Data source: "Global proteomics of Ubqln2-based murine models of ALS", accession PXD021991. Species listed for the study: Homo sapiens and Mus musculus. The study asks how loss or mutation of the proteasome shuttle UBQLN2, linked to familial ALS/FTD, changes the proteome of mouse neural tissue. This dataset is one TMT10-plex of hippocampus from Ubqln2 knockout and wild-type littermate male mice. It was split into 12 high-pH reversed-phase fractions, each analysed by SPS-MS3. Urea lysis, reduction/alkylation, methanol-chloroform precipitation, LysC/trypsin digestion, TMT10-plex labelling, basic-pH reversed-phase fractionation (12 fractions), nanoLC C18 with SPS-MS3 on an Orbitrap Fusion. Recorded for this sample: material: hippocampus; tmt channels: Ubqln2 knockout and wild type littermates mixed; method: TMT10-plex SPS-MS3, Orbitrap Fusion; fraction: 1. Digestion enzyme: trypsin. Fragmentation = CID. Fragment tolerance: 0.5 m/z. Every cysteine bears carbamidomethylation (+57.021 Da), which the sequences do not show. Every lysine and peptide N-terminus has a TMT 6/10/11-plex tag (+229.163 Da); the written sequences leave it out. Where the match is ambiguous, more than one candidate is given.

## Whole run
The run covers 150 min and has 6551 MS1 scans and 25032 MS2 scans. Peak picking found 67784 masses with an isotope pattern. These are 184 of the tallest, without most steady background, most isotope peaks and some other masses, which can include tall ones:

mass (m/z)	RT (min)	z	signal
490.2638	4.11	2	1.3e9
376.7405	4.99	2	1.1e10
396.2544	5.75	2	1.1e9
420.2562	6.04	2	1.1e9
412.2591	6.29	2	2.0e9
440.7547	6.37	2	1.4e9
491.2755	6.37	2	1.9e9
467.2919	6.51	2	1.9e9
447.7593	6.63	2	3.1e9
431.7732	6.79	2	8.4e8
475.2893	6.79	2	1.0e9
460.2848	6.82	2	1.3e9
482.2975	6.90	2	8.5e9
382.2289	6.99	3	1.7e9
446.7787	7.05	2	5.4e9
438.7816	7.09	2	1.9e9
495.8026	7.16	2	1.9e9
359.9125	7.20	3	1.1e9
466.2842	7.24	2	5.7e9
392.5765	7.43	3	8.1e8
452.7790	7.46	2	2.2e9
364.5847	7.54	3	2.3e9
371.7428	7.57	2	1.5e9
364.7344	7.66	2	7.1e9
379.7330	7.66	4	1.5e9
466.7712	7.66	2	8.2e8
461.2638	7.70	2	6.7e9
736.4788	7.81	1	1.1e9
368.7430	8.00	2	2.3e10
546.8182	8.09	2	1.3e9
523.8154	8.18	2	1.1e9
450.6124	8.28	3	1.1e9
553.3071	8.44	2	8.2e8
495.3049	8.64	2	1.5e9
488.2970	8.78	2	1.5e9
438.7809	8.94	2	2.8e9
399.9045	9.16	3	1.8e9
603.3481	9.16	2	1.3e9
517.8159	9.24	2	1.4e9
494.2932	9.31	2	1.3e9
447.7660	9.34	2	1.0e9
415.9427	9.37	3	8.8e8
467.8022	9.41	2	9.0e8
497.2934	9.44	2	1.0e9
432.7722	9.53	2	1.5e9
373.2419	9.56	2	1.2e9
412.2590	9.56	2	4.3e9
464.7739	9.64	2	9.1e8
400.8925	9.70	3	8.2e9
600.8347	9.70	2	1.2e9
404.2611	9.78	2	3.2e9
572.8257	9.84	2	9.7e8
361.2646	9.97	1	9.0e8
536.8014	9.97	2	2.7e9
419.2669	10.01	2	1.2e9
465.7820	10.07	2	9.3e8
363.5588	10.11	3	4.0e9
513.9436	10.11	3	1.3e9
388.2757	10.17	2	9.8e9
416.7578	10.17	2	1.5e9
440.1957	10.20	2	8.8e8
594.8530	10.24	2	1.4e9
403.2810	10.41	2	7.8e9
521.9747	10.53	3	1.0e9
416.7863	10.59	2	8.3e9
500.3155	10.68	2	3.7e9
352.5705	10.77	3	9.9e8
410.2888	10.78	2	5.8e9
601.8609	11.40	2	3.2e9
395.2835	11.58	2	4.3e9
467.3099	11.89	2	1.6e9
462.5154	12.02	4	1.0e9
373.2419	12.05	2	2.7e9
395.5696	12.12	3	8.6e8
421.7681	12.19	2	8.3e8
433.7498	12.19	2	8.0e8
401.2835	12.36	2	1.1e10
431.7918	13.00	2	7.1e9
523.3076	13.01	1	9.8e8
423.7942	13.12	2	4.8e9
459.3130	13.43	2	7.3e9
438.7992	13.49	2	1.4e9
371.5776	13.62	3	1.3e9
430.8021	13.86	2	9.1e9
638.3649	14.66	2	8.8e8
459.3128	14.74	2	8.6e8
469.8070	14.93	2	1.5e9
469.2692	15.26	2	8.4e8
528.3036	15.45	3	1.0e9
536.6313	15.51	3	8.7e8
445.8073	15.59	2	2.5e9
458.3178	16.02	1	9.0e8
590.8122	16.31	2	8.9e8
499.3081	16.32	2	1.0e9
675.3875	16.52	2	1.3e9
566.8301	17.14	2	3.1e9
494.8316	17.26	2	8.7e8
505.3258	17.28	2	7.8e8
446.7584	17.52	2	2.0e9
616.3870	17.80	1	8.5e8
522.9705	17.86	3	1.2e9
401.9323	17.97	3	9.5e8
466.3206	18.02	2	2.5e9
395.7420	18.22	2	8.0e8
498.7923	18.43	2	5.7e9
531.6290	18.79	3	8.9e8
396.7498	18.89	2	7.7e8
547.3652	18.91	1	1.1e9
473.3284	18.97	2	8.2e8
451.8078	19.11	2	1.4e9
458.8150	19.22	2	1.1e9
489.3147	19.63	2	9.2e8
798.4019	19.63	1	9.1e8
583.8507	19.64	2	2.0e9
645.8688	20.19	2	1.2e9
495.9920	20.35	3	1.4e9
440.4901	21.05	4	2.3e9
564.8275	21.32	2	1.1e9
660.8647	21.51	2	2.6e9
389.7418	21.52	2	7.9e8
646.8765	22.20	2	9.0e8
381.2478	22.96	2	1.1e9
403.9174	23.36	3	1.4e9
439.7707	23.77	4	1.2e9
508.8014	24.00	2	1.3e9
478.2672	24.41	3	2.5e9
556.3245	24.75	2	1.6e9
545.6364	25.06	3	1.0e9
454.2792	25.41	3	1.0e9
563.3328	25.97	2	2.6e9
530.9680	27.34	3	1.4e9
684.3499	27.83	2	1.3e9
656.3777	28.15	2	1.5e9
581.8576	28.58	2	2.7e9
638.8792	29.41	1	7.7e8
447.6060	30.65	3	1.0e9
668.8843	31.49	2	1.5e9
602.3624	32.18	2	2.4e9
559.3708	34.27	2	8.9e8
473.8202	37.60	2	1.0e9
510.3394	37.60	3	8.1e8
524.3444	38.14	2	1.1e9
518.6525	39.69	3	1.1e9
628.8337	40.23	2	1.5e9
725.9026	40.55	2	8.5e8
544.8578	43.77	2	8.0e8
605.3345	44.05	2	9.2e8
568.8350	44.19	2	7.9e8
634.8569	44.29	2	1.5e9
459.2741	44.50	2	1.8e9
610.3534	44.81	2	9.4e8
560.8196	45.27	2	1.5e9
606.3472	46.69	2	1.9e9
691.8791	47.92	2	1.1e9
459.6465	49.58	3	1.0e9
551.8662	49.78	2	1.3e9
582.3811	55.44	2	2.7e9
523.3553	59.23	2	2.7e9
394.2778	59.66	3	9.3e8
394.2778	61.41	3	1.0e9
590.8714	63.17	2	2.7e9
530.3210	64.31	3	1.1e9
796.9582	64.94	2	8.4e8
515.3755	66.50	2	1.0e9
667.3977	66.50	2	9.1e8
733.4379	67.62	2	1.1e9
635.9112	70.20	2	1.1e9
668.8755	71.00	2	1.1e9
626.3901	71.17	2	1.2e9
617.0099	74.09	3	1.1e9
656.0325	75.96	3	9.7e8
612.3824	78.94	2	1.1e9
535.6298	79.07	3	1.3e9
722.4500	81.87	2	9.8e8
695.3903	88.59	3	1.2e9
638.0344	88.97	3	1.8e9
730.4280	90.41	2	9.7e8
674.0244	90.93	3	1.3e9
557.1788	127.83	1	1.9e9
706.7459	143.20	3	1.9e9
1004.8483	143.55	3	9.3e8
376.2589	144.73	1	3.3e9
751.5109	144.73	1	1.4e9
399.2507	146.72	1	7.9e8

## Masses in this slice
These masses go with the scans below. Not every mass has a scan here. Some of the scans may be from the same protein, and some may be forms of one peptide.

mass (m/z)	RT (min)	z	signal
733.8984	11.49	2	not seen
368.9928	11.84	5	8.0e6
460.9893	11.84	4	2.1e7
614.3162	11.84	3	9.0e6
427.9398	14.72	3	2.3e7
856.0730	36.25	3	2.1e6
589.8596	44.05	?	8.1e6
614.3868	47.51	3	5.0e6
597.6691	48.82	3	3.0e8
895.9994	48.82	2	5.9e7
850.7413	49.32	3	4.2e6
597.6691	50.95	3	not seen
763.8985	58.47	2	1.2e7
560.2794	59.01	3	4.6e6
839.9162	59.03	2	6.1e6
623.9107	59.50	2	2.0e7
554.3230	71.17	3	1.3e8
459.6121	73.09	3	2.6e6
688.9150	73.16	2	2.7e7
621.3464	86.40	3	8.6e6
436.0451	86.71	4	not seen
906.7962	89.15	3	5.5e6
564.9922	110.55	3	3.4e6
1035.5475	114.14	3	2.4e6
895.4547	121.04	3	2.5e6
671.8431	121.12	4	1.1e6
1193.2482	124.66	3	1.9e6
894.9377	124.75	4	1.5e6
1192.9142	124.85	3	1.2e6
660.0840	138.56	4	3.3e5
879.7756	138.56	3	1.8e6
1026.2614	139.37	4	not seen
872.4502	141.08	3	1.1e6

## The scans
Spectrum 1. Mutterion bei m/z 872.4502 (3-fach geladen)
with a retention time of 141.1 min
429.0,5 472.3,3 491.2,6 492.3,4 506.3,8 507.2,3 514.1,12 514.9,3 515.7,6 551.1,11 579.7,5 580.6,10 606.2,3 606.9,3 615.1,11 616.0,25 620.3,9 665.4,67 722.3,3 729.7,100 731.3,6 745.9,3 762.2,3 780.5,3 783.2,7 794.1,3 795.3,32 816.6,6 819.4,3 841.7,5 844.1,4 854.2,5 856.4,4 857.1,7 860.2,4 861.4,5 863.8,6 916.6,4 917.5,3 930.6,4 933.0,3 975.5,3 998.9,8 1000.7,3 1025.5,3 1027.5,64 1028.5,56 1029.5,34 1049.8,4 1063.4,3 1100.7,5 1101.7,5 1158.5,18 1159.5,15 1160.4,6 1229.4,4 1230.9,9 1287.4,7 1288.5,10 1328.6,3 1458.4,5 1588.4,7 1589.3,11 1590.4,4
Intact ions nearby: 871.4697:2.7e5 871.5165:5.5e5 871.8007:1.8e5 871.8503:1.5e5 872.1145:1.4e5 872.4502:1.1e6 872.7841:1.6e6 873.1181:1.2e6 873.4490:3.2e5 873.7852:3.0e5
Candidate: LEGAGSATIAEVEMPFYEDK
Estimated probability: 99%
From: Microtubule-associated protein 2 (Map2, P20357)
Fragment assignments: [(729.7, "b13^2"), (1027.5, "y6"), (795.3, "b14^2"), (1158.5, "y7"), (1159.5, "y7 M+1"), (514.1, "y6^2"), (615.1, "b11^2"), (551.1, "b10^2"), (620.3, "y3"), (998.9, "b17^2"), (1287.4, "y8"), (783.2, "y4"), (491.2, "y2"), (579.7, "y7^2"), (1100.7, "b10"), (916.6, "b8"), (930.6, "y5"), (1328.6, "b12"), (472.3, "b2"), (917.5, "b8 M+1")]

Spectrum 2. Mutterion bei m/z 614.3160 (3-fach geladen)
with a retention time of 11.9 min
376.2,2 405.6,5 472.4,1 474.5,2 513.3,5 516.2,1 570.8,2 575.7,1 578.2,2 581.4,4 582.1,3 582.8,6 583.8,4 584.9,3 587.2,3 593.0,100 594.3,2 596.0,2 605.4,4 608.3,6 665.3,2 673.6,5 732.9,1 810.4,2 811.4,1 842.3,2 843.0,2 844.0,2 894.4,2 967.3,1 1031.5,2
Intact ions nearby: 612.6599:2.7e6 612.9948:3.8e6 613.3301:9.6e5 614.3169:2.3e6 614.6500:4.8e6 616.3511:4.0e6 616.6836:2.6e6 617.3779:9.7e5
Candidate: LEGM[Oxidation]AFHHCHK
Estimated probability: 99%
From: Probable proton-coupled zinc antiporter SLC30A3 (Slc30a3, P97441)
Fragment assignments: [(608.3, "prec-H2O^3"), (405.6, "y4^2"), (513.3, "y2"), (474.5, "y5^2"), (810.4, "y4"), (376.2, "y1"), (1031.5, "b7"), (894.4, "b6"), (811.4, "y4 M+1")]

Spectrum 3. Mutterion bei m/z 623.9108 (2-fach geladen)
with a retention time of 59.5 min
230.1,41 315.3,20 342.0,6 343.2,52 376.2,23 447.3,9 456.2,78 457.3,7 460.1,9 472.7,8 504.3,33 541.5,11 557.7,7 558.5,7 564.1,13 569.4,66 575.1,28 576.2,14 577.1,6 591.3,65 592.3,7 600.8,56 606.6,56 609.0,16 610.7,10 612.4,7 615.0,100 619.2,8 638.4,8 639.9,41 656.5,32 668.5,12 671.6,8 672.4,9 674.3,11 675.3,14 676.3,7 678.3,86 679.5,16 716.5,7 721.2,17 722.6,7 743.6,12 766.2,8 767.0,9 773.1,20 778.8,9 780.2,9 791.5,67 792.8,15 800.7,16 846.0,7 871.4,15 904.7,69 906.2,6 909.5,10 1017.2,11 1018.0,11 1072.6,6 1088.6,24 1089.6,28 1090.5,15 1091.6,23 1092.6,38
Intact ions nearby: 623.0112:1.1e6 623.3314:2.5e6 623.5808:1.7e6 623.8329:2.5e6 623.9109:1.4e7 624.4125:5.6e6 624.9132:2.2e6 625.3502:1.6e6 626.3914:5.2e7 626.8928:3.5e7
Candidate: LLLSSGAK
Estimated probability: 99%
From: Ankyrin repeat domain 29 (Ankrd29, D3YVV3)
Fragment assignments: [(615.0, "prec-H2O^2"), (678.3, "y5"), (456.2, "b2"), (904.7, "y7"), (791.5, "y6"), (569.4, "b3"), (591.3, "y4"), (343.2, "b1"), (504.3, "y3"), (656.5, "b4"), (376.2, "y1"), (315.3, "a1"), (871.4, "b7"), (743.6, "b5"), (541.5, "a3"), (447.3, "y2"), (638.4, "b4-H2O"), (592.3, "y4 M+1"), (457.3, "b2 M+1")]

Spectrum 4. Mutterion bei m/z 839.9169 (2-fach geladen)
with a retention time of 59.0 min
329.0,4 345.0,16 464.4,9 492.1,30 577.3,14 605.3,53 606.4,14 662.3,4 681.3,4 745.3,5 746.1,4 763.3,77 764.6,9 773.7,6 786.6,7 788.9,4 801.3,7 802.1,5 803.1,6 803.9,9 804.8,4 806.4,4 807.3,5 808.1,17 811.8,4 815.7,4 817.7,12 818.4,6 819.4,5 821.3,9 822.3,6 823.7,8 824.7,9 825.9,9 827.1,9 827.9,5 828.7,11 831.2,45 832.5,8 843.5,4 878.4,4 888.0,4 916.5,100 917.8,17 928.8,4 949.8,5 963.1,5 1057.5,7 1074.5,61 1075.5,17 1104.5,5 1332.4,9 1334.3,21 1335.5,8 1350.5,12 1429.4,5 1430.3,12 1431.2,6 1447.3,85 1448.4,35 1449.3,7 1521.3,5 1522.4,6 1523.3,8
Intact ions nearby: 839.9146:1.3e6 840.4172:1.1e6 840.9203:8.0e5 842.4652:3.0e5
Candidate: DFLPVDTSNNN[Deamidated]GR
Estimated probability: 95%
From: Receptor-type tyrosine-protein phosphatase delta (Ptprd, Q64487)
Fragment assignments: [(916.5, "b6"), (1447.3, "b11"), (763.3, "y7"), (1074.5, "y10"), (605.3, "b3"), (831.2, "prec-H2O^2"), (1448.4, "b11 M+1"), (492.1, "b2"), (1334.3, "y12"), (1075.5, "y10 M+1"), (345.0, "b1"), (577.3, "a3"), (606.4, "b3 M+1"), (1430.3, "b11-NH3"), (1332.4, "b10"), (464.4, "a2"), (1335.5, "y12 M+1"), (1057.5, "y10-NH3"), (801.3, "b5"), (1431.2, "b11-NH3 M+1"), (1104.5, "b8"), (745.3, "y7-H2O"), (878.4, "y8"), (329.0, "y3-H2O"), (662.3, "y6")]

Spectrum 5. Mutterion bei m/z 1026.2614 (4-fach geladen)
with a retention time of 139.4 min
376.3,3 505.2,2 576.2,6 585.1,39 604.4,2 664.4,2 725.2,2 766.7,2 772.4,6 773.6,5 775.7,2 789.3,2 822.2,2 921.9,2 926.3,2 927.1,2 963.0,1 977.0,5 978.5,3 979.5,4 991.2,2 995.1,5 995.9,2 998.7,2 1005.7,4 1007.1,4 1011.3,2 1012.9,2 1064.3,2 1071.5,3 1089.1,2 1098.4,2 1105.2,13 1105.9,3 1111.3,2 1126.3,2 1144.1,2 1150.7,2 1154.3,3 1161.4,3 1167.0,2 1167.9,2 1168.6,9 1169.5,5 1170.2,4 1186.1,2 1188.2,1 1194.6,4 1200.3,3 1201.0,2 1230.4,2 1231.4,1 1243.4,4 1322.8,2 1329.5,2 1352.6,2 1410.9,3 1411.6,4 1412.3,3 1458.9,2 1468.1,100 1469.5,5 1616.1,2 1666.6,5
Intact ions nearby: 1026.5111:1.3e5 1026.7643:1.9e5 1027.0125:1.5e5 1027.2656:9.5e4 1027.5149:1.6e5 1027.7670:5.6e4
Candidate: GHDLSPLASDILTNTSGSMDEGDDYLPPTTPAVEK
Estimated probability: 90%
From: Microtubule-associated protein 2 (Map2, P20357)
Fragment assignments: [(1468.1, "b26^2"), (585.1, "y9^2"), (1168.6, "y9"), (772.4, "y5"), (1194.6, "a10"), (376.3, "y1"), (1410.9, "b25^2"), (1071.5, "y8"), (1329.5, "b24^2"), (604.4, "y3")]

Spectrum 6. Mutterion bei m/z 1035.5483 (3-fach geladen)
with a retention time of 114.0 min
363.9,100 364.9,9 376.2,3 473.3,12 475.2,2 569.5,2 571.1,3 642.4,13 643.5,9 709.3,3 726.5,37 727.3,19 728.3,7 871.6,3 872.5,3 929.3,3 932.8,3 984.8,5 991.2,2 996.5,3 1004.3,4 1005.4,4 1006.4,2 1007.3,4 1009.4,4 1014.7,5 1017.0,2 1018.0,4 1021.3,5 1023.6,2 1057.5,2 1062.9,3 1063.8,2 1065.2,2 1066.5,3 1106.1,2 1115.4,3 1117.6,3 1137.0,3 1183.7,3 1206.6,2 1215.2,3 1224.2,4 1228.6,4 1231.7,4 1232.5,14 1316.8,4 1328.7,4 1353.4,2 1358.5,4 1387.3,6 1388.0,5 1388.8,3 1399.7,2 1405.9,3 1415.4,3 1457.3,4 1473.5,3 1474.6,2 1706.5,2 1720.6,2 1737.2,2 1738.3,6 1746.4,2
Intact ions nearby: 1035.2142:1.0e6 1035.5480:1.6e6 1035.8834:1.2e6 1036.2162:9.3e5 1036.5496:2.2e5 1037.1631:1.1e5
Candidate: TPVDQTGVSGGVASFICQATGDPRPK picked at isotope +1
Estimated probability: 45%
Lower-ranked matches: TPVDQ[Deamidated]TGVSGGVASFICQATGDPRPK (20%)
From: Receptor-type tyrosine-protein phosphatase delta (Ptprd, Q64487), if the peptide is right
Fragment assignments under the best match: [(363.9, "y4^2"), (726.5, "y4"), (727.3, "y4 M+1"), (642.4, "b4"), (473.3, "y2"), (1387.3, "y25^2"), (1231.7, "y22^2"), (1228.6, "b11"), (871.6, "b6"), (376.2, "y1")]

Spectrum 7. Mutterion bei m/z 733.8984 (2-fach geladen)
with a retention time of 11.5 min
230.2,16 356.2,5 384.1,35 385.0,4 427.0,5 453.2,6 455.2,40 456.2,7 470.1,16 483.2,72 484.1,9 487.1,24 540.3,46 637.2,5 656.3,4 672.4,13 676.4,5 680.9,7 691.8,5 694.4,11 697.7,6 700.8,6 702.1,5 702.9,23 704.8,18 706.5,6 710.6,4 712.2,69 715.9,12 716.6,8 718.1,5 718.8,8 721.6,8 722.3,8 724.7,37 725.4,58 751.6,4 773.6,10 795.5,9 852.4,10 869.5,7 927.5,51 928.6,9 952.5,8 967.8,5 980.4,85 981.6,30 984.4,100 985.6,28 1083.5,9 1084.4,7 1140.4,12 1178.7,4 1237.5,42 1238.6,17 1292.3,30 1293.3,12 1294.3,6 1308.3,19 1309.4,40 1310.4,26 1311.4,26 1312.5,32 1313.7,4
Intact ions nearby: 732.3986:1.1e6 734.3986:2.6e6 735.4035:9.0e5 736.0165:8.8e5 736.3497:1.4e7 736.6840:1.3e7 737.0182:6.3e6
Candidate: PGVGPGTGQPTNR
Estimated probability: 99%
From: Chondroitin sulfate proteoglycan 5 (Cspg5, Q71M36)
Fragment assignments: [(984.4, "y10"), (980.4, "b9"), (483.2, "b3"), (927.5, "y9"), (540.3, "b4"), (455.2, "a3"), (724.7, "prec-H2O^2"), (384.1, "b2"), (981.6, "b9 M+1"), (985.6, "y10 M+1"), (487.1, "y4"), (470.1, "y4-NH3"), (672.4, "y6"), (1140.4, "y12"), (852.4, "b8"), (484.1, "b3 M+1"), (928.6, "y9 M+1"), (1083.5, "y11"), (952.5, "a9"), (1084.4, "y11 M+1"), (356.2, "a2"), (637.2, "b5"), (1178.7, "b11"), (385.0, "b2 M+1")]

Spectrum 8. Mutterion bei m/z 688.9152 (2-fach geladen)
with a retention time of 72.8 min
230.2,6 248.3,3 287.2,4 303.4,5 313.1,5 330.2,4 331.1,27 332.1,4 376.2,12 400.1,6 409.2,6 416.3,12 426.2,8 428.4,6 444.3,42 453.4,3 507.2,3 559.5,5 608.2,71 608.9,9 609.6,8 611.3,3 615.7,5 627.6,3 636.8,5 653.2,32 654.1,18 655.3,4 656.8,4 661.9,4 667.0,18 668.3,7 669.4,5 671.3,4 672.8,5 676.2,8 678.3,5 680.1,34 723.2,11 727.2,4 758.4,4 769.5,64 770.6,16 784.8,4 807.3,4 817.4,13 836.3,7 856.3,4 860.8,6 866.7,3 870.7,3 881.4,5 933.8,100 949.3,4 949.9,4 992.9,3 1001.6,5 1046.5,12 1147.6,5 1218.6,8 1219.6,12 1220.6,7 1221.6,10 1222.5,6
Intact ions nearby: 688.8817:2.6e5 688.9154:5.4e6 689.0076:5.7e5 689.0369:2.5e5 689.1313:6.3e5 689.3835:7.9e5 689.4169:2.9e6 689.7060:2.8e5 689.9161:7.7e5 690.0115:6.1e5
Candidate: TLPLDTMK
Estimated probability: 99%
From: Microtubule-associated protein 2 (Map2, P20357)
Fragment assignments: [(933.8, "y6"), (608.2, "y3"), (769.5, "b5"), (444.3, "b2"), (680.1, "prec-H2O^2"), (331.1, "b1"), (770.6, "b5 M+1"), (416.3, "a2"), (1046.5, "y7"), (376.2, "y1"), (723.2, "y4"), (426.2, "b2-H2O"), (836.3, "y5"), (1001.6, "b7"), (507.2, "y2")]

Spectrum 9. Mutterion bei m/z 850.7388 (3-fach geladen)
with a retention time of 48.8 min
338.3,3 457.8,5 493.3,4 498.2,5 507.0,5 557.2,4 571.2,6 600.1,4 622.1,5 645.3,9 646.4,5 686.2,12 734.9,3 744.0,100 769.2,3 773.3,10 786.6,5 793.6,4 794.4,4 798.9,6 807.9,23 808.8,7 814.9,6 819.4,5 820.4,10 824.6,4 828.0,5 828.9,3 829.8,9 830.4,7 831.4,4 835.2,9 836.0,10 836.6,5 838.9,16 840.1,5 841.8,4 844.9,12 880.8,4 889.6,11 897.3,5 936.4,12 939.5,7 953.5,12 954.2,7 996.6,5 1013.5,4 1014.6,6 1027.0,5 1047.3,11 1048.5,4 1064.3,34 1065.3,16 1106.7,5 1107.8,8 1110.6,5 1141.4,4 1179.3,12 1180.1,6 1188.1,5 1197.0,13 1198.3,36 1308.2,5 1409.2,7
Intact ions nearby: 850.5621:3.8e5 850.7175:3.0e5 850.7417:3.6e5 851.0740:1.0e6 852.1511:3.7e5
Candidate: TQRPAMVQTEDQYQFCYR
Estimated probability: 99%
From: Receptor-type tyrosine-protein phosphatase delta (Ptprd, Q64487)
Fragment assignments: [(744.0, "b11^2"), (1064.3, "y7"), (807.9, "b12^2"), (1065.3, "y7 M+1"), (953.5, "b14^2"), (686.2, "b10^2"), (1179.3, "y8"), (844.9, "prec-H2O^3"), (936.4, "y6"), (1047.3, "y7-NH3"), (889.6, "b13^2"), (773.3, "y5"), (645.3, "y4"), (1180.1, "y8 M+1"), (1110.6, "y17^2"), (1027.0, "b15^2"), (457.8, "b6^2"), (646.4, "y4 M+1"), (498.2, "y3"), (1048.5, "y7-NH3 M+1"), (1013.5, "b7"), (1141.4, "b8"), (338.3, "y2"), (769.2, "y11^2")]

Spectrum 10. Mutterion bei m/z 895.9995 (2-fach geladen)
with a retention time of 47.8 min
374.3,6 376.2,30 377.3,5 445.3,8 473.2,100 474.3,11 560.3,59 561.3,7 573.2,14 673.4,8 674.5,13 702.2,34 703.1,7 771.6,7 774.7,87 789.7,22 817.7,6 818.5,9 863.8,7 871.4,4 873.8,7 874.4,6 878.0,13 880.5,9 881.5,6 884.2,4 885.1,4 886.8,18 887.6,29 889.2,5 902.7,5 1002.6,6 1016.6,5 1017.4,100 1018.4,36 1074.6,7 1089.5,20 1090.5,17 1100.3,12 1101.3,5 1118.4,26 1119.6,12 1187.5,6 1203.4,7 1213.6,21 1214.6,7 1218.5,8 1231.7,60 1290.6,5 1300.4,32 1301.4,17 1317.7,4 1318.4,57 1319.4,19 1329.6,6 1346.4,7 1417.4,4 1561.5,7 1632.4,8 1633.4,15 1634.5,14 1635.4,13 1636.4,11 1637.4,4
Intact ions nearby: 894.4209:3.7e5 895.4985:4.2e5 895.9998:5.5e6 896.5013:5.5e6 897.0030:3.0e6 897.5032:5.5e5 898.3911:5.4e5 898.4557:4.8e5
Candidate: GSAQESLDTISPK
Estimated probability: 99%
From: Microtubule-associated protein 2 (Map2, P20357)
Fragment assignments: [(1017.4, "b8"), (473.2, "y2"), (774.7, "y5"), (1231.7, "b10"), (560.3, "y3"), (1318.4, "b11"), (1018.4, "b8 M+1"), (702.2, "b5"), (376.2, "y1"), (1118.4, "b9"), (1213.6, "b10-H2O"), (1089.5, "y8"), (1319.4, "b11 M+1"), (886.8, "prec-H2O^2"), (1090.5, "y8 M+1"), (573.2, "b4"), (1119.6, "b9 M+1"), (1100.3, "b9-H2O"), (474.3, "y2 M+1"), (1218.5, "y9"), (445.3, "b3 or y6^2"), (673.4, "y4"), (703.1, "b5 M+1"), (561.3, "y3 M+1"), (874.4, "a7"), (1002.6, "y7"), (1329.6, "y10-NH3"), (374.3, "b2"), (889.2, "y6"), (1101.3, "b9-H2O M+1"), (377.3, "y1 M+1"), (1290.6, "a11"), (871.4, "y6-H2O")]

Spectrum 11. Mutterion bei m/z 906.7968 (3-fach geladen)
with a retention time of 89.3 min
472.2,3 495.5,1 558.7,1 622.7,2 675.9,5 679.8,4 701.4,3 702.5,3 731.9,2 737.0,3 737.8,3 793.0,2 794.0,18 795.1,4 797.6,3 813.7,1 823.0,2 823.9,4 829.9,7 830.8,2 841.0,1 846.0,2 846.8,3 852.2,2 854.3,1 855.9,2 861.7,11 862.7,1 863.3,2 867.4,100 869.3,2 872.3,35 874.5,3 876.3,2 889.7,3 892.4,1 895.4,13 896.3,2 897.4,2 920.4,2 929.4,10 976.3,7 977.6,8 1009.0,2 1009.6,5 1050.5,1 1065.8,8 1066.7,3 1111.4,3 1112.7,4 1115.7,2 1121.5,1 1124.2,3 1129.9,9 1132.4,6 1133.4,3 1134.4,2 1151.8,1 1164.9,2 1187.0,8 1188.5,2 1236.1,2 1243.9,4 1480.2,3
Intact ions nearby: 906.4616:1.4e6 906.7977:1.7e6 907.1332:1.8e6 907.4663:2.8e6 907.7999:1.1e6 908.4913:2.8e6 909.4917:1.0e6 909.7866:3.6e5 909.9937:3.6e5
Candidate: LEGGKGDQDDLGVNCLQNNLT
Estimated probability: 99%
From: Chondroitin sulfate proteoglycan 5 (Cspg5, Q71M36)
Fragment assignments: [(872.3, "b13^2"), (794.0, "b11^2"), (929.4, "b14^2"), (1129.9, "b17^2"), (1187.0, "b18^2"), (1065.8, "b16^2"), (976.3, "y8"), (1132.4, "y10"), (679.8, "b9^2"), (1124.2, "y19^2"), (472.2, "b2"), (1133.4, "y10 M+1"), (1188.5, "y20^2")]

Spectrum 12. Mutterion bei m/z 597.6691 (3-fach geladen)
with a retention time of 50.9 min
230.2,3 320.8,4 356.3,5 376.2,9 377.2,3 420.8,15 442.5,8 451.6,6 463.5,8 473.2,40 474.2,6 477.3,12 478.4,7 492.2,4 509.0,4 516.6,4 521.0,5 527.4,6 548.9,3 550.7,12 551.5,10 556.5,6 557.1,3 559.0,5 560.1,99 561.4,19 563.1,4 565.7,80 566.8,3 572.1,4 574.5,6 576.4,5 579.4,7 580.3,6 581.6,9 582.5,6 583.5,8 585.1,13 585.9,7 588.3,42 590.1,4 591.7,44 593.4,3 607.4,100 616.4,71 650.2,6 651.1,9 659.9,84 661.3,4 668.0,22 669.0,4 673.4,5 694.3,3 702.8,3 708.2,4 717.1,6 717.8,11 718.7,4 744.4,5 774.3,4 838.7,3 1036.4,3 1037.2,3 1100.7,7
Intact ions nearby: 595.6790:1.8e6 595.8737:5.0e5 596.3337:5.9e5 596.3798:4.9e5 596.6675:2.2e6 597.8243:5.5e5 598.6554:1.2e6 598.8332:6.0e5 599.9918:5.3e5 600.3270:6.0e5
The same neutral mass as scan 10, at another charge, but 3 min later. Shared peaks include that scan's y1, y2, y4 and y5.
Candidate: GSAQESLDTISPK
Estimated probability: 99%
From: Microtubule-associated protein 2 (Map2, P20357)
Fragment assignments: [(607.4, "b10-H2O^2"), (560.1, "y3 or b9^2"), (659.9, "b11^2"), (616.4, "b10^2"), (591.7, "prec-H2O^3"), (473.2, "y2"), (550.7, "b9-H2O^2"), (376.2, "y1"), (651.1, "b11-H2O^2"), (442.5, "b7-H2O^2"), (474.2, "y2 M+1"), (673.4, "y4"), (774.3, "y5"), (377.2, "y1 M+1")]

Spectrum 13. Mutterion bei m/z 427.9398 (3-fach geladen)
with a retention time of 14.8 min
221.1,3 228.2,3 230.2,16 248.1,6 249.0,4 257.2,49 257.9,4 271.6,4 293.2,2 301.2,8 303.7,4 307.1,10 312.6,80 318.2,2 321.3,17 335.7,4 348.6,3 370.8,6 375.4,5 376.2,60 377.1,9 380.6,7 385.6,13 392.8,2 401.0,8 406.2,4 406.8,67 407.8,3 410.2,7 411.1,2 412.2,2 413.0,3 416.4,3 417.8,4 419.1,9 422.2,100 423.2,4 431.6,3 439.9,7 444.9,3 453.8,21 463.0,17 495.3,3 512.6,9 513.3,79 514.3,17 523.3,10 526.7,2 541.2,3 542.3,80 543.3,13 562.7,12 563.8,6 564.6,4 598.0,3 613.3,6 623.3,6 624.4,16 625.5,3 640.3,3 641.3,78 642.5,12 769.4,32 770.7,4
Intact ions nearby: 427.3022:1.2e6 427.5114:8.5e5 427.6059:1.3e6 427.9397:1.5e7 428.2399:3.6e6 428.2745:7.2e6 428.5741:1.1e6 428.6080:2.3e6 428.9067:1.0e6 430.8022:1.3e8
Candidate: AQLVQHK
Estimated probability: 98%
From: Dystonin (Dst, Q91ZU6)
Fragment assignments: [(422.2, "prec-H2O^3"), (542.3, "b3"), (513.3, "y2"), (641.3, "y3 or b4"), (376.2, "y1"), (257.2, "y2^2"), (769.4, "b5"), (453.8, "b6^2"), (321.3, "b4^2 or y3^2"), (624.4, "y3-NH3 or b4-NH3"), (543.3, "b3 M+1"), (385.6, "b5^2"), (377.1, "y1 M+1"), (301.2, "b1"), (370.8, "y4^2"), (495.3, "y2-H2O")]

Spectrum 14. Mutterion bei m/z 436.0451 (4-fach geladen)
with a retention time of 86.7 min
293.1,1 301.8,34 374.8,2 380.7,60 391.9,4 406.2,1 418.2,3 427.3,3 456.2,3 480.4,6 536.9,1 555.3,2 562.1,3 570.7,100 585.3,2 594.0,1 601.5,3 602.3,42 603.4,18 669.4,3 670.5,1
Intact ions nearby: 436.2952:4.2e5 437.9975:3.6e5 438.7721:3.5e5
Candidate: LIVNLKPEK
Estimated probability: 99%
From: Receptor-type tyrosine-protein phosphatase delta (Ptprd, Q64487)
Fragment assignments: [(570.7, "b6^2"), (602.3, "y3"), (301.8, "y3^2"), (603.4, "y3 M+1"), (480.4, "y4^2"), (391.9, "b5^2"), (669.4, "b4"), (456.2, "b2"), (555.3, "b3"), (670.5, "b4 M+1")]

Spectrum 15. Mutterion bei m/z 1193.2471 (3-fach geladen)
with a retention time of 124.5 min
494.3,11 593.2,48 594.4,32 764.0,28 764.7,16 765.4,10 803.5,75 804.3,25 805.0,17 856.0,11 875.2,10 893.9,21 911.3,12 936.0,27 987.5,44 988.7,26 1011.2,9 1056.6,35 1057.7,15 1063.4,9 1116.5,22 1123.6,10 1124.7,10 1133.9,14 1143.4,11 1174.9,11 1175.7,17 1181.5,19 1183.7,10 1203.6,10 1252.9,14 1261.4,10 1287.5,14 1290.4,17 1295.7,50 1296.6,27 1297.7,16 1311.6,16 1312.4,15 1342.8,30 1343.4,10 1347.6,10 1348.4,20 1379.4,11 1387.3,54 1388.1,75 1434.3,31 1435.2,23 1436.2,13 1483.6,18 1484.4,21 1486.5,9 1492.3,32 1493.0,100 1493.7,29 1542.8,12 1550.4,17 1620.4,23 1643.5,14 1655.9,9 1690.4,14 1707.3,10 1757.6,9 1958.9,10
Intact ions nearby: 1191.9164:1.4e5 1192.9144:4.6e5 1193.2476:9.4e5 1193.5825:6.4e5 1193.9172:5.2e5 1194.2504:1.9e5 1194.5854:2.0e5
Candidate: YTVPLPSPVQDSEN[Deamidated]LSGESGSFYEGTDDK
Estimated probability: 60%
Lower-ranked matches: YTVPLPSPVQ[Deamidated]DSENLSGESGSFYEGTDDK (20%); YTVPLPSPVQDSENLSGESGSFYEGTDDK picked at isotope +1 (10%)
From: Microtubule-associated protein 2 (Map2, P20357)
Fragment assignments under the best match: [(1493.0, "y26^2"), (1388.1, "y24^2"), (803.5, "b5"), (1295.7, "y22^2"), (593.2, "b3"), (987.5, "b7"), (1056.6, "y7"), (1434.3, "y11"), (1342.8, "b23^2"), (936.0, "b15^2"), (804.3, "b5 M+1"), (1620.4, "y13"), (1435.2, "y11 M+1"), (1116.5, "b19^2"), (1290.4, "y9"), (1311.6, "b10"), (1057.7, "y7 M+1"), (1133.9, "y19^2"), (1542.8, "y27^2"), (911.3, "y15^2"), (494.3, "b2 or b7^2"), (1347.6, "y10"), (1203.6, "y8"), (1183.7, "b9"), (1261.4, "b22^2"), (1757.6, "b14"), (1486.5, "b26^2")]

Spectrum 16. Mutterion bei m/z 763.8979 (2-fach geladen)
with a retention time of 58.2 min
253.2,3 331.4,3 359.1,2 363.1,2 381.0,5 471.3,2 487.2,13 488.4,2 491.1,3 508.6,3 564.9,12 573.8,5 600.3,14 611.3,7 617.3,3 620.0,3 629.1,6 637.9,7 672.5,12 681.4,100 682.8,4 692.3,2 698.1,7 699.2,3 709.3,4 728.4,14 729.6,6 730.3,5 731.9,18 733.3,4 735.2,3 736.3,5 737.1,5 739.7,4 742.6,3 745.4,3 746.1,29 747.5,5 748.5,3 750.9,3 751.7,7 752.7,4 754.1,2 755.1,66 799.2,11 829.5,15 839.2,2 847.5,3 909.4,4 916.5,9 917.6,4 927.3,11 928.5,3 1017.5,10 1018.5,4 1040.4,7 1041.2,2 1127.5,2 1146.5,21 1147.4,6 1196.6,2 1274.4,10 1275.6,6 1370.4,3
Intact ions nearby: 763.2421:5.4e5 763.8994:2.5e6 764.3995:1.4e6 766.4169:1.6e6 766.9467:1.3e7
Candidate: TGVIQTSTEQSF
Estimated probability: 99%
From: Microtubule-associated protein 2 (Map2, P20357)
Fragment assignments: [(755.1, "prec-H2O^2"), (1146.5, "b9"), (829.5, "b6"), (600.3, "b4"), (728.4, "b5"), (487.2, "b3"), (799.2, "y7"), (927.3, "y8"), (1017.5, "b8"), (1274.4, "b10"), (916.5, "b7"), (1040.4, "y9"), (1275.6, "b10 M+1"), (1147.4, "b9 M+1"), (381.0, "y3"), (1018.5, "b8 M+1"), (917.6, "b7 M+1"), (909.4, "y8-H2O"), (253.2, "y2"), (363.1, "y3-H2O"), (1041.2, "y9 M+1"), (488.4, "b3 M+1"), (1196.6, "y11")]

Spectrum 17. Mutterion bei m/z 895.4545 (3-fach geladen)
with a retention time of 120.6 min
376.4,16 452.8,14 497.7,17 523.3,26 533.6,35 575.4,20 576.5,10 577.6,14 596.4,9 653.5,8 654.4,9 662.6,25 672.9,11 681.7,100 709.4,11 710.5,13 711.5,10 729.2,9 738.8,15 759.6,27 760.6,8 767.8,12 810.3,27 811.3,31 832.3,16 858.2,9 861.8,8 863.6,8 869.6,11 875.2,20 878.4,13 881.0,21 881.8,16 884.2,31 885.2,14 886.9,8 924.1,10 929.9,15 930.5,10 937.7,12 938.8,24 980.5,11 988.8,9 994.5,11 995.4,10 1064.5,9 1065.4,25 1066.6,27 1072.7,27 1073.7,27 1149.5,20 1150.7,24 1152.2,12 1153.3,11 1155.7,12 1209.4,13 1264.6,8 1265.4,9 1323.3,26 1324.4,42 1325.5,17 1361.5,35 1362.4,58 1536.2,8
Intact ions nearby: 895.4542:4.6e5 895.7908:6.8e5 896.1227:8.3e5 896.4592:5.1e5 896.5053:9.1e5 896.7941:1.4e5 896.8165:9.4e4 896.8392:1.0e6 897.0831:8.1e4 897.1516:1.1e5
Candidate: TATM[Oxidation]LCAASGNPDPEITWFK
Estimated probability: 99%
From: Receptor-type tyrosine-protein phosphatase delta (Ptprd, Q64487) (or a close relative)
Fragment assignments: [(681.7, "y9^2"), (533.6, "b8^2"), (1361.5, "y9"), (810.3, "y4"), (523.3, "y2"), (1065.4, "b8"), (1149.5, "y7"), (575.4, "y7^2"), (738.8, "y10^2"), (1209.4, "b10"), (937.7, "b16^2"), (994.5, "b7"), (596.4, "b10-H2O^2"), (1264.6, "y8")]

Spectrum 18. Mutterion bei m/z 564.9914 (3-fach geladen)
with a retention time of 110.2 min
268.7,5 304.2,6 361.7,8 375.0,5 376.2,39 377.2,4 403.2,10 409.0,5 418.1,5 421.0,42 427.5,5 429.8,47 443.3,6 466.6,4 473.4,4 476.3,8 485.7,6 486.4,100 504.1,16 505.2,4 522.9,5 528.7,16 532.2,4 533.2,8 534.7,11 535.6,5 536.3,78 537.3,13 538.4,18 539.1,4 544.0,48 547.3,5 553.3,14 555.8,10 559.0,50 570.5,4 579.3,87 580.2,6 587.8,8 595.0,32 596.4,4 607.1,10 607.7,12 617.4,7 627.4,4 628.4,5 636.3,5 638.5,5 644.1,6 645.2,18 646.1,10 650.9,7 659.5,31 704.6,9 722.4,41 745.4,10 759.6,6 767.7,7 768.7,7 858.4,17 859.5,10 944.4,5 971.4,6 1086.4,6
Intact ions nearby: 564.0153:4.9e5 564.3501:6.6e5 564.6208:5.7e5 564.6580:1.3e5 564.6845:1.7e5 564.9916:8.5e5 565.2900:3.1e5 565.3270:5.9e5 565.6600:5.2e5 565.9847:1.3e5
Candidate: ETLATLLDACK
Estimated probability: 99%
From: Ankyrin repeat domain-containing protein 34A (ANKRD34A, Q69YU3, Homo sapiens)
Fragment assignments: [(486.4, "b7^2"), (579.3, "b9^2"), (536.3, "y2"), (559.0, "prec-H2O^3"), (544.0, "b8^2"), (429.8, "b6^2"), (421.0, "b6-H2O^2"), (722.4, "y4"), (376.2, "y1"), (659.5, "b10^2"), (858.4, "b6"), (537.3, "y2 M+1"), (534.7, "b8-H2O^2"), (859.5, "b6 M+1"), (745.4, "b5"), (361.7, "y4^2"), (617.4, "y9^2"), (304.2, "y3^2"), (268.7, "y2^2"), (377.2, "y1 M+1")]

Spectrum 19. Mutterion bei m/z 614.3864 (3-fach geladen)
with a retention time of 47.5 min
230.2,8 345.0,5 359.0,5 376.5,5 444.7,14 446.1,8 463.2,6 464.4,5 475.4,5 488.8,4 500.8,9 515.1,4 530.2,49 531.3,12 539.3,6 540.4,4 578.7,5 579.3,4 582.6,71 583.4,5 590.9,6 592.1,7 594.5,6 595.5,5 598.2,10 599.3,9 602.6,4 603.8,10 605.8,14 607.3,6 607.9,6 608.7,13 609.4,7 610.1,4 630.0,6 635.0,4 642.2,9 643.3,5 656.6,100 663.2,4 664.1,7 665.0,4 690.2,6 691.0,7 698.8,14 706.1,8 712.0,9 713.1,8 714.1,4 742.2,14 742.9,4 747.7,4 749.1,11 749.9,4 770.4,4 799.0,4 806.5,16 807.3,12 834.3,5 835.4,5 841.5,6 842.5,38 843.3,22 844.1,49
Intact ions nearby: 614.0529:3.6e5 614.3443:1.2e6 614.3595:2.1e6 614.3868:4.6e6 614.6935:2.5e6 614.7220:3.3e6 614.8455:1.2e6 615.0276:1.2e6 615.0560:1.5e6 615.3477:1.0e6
Candidate: ESPAQVLKPGK
Estimated probability: 75%
From: Plexin domain-containing protein 1 (Plxdc1, Q91ZV7), if the peptide is right
Fragment assignments: [(656.6, "b8^2"), (530.2, "y3"), (742.2, "b5 or y10^2"), (698.8, "y9^2"), (608.7, "prec-H2O^3"), (531.3, "y3 M+1"), (500.8, "y5^2"), (446.1, "b2"), (841.5, "b6")]

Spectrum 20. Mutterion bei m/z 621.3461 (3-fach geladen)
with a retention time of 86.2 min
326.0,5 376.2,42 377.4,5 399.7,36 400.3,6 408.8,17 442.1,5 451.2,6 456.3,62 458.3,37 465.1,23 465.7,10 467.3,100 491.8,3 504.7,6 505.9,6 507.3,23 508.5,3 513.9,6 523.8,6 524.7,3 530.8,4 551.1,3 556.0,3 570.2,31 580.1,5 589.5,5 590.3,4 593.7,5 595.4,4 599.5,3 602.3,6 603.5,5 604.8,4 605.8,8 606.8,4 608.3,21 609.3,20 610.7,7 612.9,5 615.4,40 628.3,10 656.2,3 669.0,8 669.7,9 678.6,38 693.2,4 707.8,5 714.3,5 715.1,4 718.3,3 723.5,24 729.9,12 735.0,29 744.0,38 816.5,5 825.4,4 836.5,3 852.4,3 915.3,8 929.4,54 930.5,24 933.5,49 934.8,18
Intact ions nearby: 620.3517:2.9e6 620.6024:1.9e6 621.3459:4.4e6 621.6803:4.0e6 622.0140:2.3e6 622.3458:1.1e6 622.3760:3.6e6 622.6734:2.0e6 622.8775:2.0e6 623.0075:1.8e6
Compared with scan 8, this peptide measures about 485.20 Da heavier. Recurring here: that scan's y1, y2, y3, y4, y5 and y6. Moved by the same mass: scan 8's b1 to 816.5 (b6 here), b2 to 929.4 (b7 here).
Candidate: HGGSFTLPLDTMK
Estimated probability: 99%
From: Microtubule-associated protein 2 (Map2, P20357)
Fragment assignments: [(467.3, "y6^2"), (456.3, "b7-H2O^2"), (929.4, "b7"), (933.5, "y6"), (376.2, "y1"), (615.4, "prec-H2O^3"), (678.6, "b11^2"), (744.0, "b12^2"), (399.7, "b6-H2O^2"), (570.2, "b9^2"), (735.0, "b12-H2O^2"), (930.5, "b7 M+1"), (723.5, "y4"), (507.3, "y2"), (465.1, "b7^2"), (608.3, "y3"), (408.8, "b6^2"), (628.3, "b10^2"), (513.9, "b8^2"), (523.8, "y7^2"), (377.4, "y1 M+1"), (816.5, "b6"), (836.5, "y5"), (508.5, "y2 M+1")]

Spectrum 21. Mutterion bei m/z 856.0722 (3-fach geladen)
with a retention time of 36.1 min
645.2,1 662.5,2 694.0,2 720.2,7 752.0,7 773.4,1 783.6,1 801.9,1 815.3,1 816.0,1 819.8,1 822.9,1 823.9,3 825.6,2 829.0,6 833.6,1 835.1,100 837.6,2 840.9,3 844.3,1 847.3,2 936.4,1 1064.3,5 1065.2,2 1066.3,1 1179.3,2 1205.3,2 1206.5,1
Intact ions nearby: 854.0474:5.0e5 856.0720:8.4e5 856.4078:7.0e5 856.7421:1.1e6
Candidate: TQRPAM[Oxidation]VQTEDQYQFCYR
Estimated probability: 90%
From: Receptor-type tyrosine-protein phosphatase delta (Ptprd, Q64487)
Fragment assignments: [(752.0, "b11^2"), (1064.3, "y7"), (1065.2, "y7 M+1")]

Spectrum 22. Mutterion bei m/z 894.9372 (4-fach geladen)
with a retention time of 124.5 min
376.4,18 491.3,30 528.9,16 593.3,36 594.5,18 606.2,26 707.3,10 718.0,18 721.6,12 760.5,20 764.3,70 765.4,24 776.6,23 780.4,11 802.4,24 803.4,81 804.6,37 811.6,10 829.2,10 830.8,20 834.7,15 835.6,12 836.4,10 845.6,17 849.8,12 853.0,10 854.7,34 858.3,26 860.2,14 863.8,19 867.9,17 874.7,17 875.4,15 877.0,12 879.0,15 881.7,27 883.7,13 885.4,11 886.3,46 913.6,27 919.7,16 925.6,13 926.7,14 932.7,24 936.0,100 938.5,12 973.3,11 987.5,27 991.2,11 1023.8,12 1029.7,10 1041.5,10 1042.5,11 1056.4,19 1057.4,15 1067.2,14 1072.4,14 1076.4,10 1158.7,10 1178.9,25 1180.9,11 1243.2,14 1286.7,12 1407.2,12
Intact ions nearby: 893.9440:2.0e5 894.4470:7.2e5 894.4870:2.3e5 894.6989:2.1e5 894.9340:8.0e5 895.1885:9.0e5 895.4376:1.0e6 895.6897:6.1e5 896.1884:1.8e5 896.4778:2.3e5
Candidate: YTVPLPSPVQDSENLSGESGSFYEGTDDK
Estimated probability: 90%
From: Microtubule-associated protein 2 (Map2, P20357)
Fragment assignments: [(936.0, "b15^2"), (803.4, "b5"), (764.3, "y5"), (804.6, "b5 M+1"), (593.3, "b3"), (854.7, "y14^2"), (491.3, "y2"), (987.5, "b7"), (606.2, "y3"), (765.4, "y5 M+1"), (1056.4, "y7"), (718.0, "y11^2"), (528.9, "y7^2"), (879.0, "b14^2"), (1057.4, "y7 M+1"), (875.4, "y6-H2O"), (926.7, "b15-H2O^2"), (1407.2, "b24^2"), (1076.4, "y18^2"), (707.3, "y4")]

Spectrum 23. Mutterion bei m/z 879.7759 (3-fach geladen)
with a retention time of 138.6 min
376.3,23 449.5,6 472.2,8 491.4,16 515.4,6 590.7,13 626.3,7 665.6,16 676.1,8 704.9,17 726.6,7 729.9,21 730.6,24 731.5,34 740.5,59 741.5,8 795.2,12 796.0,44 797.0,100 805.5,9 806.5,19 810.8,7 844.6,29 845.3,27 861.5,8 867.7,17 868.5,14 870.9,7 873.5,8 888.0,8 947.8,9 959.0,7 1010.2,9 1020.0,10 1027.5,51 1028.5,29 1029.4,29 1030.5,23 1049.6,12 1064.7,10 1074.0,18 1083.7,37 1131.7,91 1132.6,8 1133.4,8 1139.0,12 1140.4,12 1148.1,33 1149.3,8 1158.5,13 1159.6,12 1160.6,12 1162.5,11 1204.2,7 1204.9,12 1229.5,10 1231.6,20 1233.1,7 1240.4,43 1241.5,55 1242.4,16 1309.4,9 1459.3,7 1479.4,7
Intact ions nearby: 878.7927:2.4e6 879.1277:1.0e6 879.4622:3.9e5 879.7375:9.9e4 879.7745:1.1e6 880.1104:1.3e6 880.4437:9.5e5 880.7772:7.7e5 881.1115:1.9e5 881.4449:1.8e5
Relative to scan 1, this peptide measures about 21.98 Da heavier. Shared peaks include that scan's b2, y2, y6 and y7. Shifted by that mass, divided by the ion's charge: that scan's b13^2 to 740.5, y8 to 1309.4.
Candidate: LEGAGSATIAEVEMPFYEDK with a sodium ion in place of a proton (+21.982 Da); the site is not settled
Estimated probability: 90%
From: Microtubule-associated protein 2 (Map2, P20357)
Fragment assignments: [(797.0, "b14-H2O^2"), (1131.7, "b19^2"), (740.5, "b13^2"), (1027.5, "y6"), (796.0, "y11-H2O^2"), (1083.7, "y18^2"), (731.5, "b13-H2O^2"), (1148.1, "y19^2"), (1028.5, "y6 M+1"), (376.3, "y1"), (1074.0, "b18^2"), (704.9, "y9^2"), (491.4, "y2"), (1158.5, "y7"), (1159.6, "y7 M+1"), (947.8, "y14^2"), (1309.4, "y8"), (472.2, "b2"), (861.5, "y12^2"), (726.6, "b6-H2O"), (515.4, "b9^2")]

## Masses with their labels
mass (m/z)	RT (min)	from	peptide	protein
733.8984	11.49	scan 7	PGVGPGTGQPTNR	Cspg5
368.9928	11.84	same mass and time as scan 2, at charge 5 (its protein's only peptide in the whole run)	LEGM[Oxidation]AFHHCHK	Slc30a3 (rests on one peptide)
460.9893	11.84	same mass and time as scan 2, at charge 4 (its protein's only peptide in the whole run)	LEGM[Oxidation]AFHHCHK	Slc30a3 (rests on one peptide)
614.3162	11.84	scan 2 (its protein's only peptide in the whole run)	LEGM[Oxidation]AFHHCHK	Slc30a3 (rests on one peptide)
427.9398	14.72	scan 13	AQLVQHK	Dst
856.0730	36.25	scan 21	TQRPAM[Oxidation]VQTEDQYQFCYR	Ptprd
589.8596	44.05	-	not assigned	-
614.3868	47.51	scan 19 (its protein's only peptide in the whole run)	ESPAQVLKPGK (uncertain)	Plxdc1, if the peptide is right (rests on one peptide)
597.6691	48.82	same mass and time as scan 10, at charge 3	GSAQESLDTISPK	Map2
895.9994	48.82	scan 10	GSAQESLDTISPK	Map2
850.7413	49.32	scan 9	TQRPAMVQTEDQYQFCYR	Ptprd
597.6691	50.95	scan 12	GSAQESLDTISPK	Map2
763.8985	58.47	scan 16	TGVIQTSTEQSF	Map2
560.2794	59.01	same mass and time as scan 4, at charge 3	DFLPVDTSNNN[Deamidated]GR	Ptprd
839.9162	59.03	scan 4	DFLPVDTSNNN[Deamidated]GR	Ptprd
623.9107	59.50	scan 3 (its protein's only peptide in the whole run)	LLLSSGAK	Ankrd29 (rests on one peptide)
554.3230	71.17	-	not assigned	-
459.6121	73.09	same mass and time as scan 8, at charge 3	TLPLDTMK	Map2
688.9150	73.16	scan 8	TLPLDTMK	Map2
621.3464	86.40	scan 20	HGGSFTLPLDTMK	Map2
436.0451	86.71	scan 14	LIVNLKPEK	Ptprd
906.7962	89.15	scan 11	LEGGKGDQDDLGVNCLQNNLT	Cspg5
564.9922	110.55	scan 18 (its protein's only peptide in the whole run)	ETLATLLDACK	ANKRD34A (rests on one peptide)
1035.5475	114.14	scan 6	TPVDQTGVSGGVASFICQATGDPRPK picked at isotope +1 (only a guess)	Ptprd, if the peptide is right
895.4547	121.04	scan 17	TATM[Oxidation]LCAASGNPDPEITWFK	Ptprd (or a close relative)
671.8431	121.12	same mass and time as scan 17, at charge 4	TATM[Oxidation]LCAASGNPDPEITWFK	Ptprd (or a close relative)
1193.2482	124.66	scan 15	YTVPLPSPVQDSEN[Deamidated]LSGESGSFYEGTDDK (modification uncertain)	Map2
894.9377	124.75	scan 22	YTVPLPSPVQDSENLSGESGSFYEGTDDK	Map2
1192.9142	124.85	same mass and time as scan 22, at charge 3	YTVPLPSPVQDSENLSGESGSFYEGTDDK	Map2
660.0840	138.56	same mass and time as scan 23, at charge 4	LEGAGSATIAEVEMPFYEDK plus a sodium ion in place of a proton (+21.982 Da), site not determined	Map2
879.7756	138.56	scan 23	LEGAGSATIAEVEMPFYEDK plus a sodium ion in place of a proton (+21.982 Da), site not determined	Map2
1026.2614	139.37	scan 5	GHDLSPLASDILTNTSGSMDEGDDYLPPTTPAVEK	Map2
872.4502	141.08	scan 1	LEGAGSATIAEVEMPFYEDK	Map2

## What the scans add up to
- Scans 1, 5, 8, 10, 12, 15, 16, 20, 22 and 23: 7 peptides of Microtubule-associated protein 2 (Map2, P20357). These scans cover residues 316-328, 466-477, 545-564, 598-610, 722-756 and 877-905 of its 1828 residues.
- Scans 4, 9, 14, 17 and 21: 4 peptides of Receptor-type tyrosine-protein phosphatase delta (Ptprd, Q64487). These scans cover residues 142-174, 1071-1079 and 1881-1898 of its 1912 residues. 1 of the peptides could also come from a close relative. Scan 6 may belong here too.
- Scans 7 and 11: 2 peptides of Chondroitin sulfate proteoglycan 5 (Cspg5, Q71M36). These scans cover residues 307-319 and 546-566 of its 566 residues.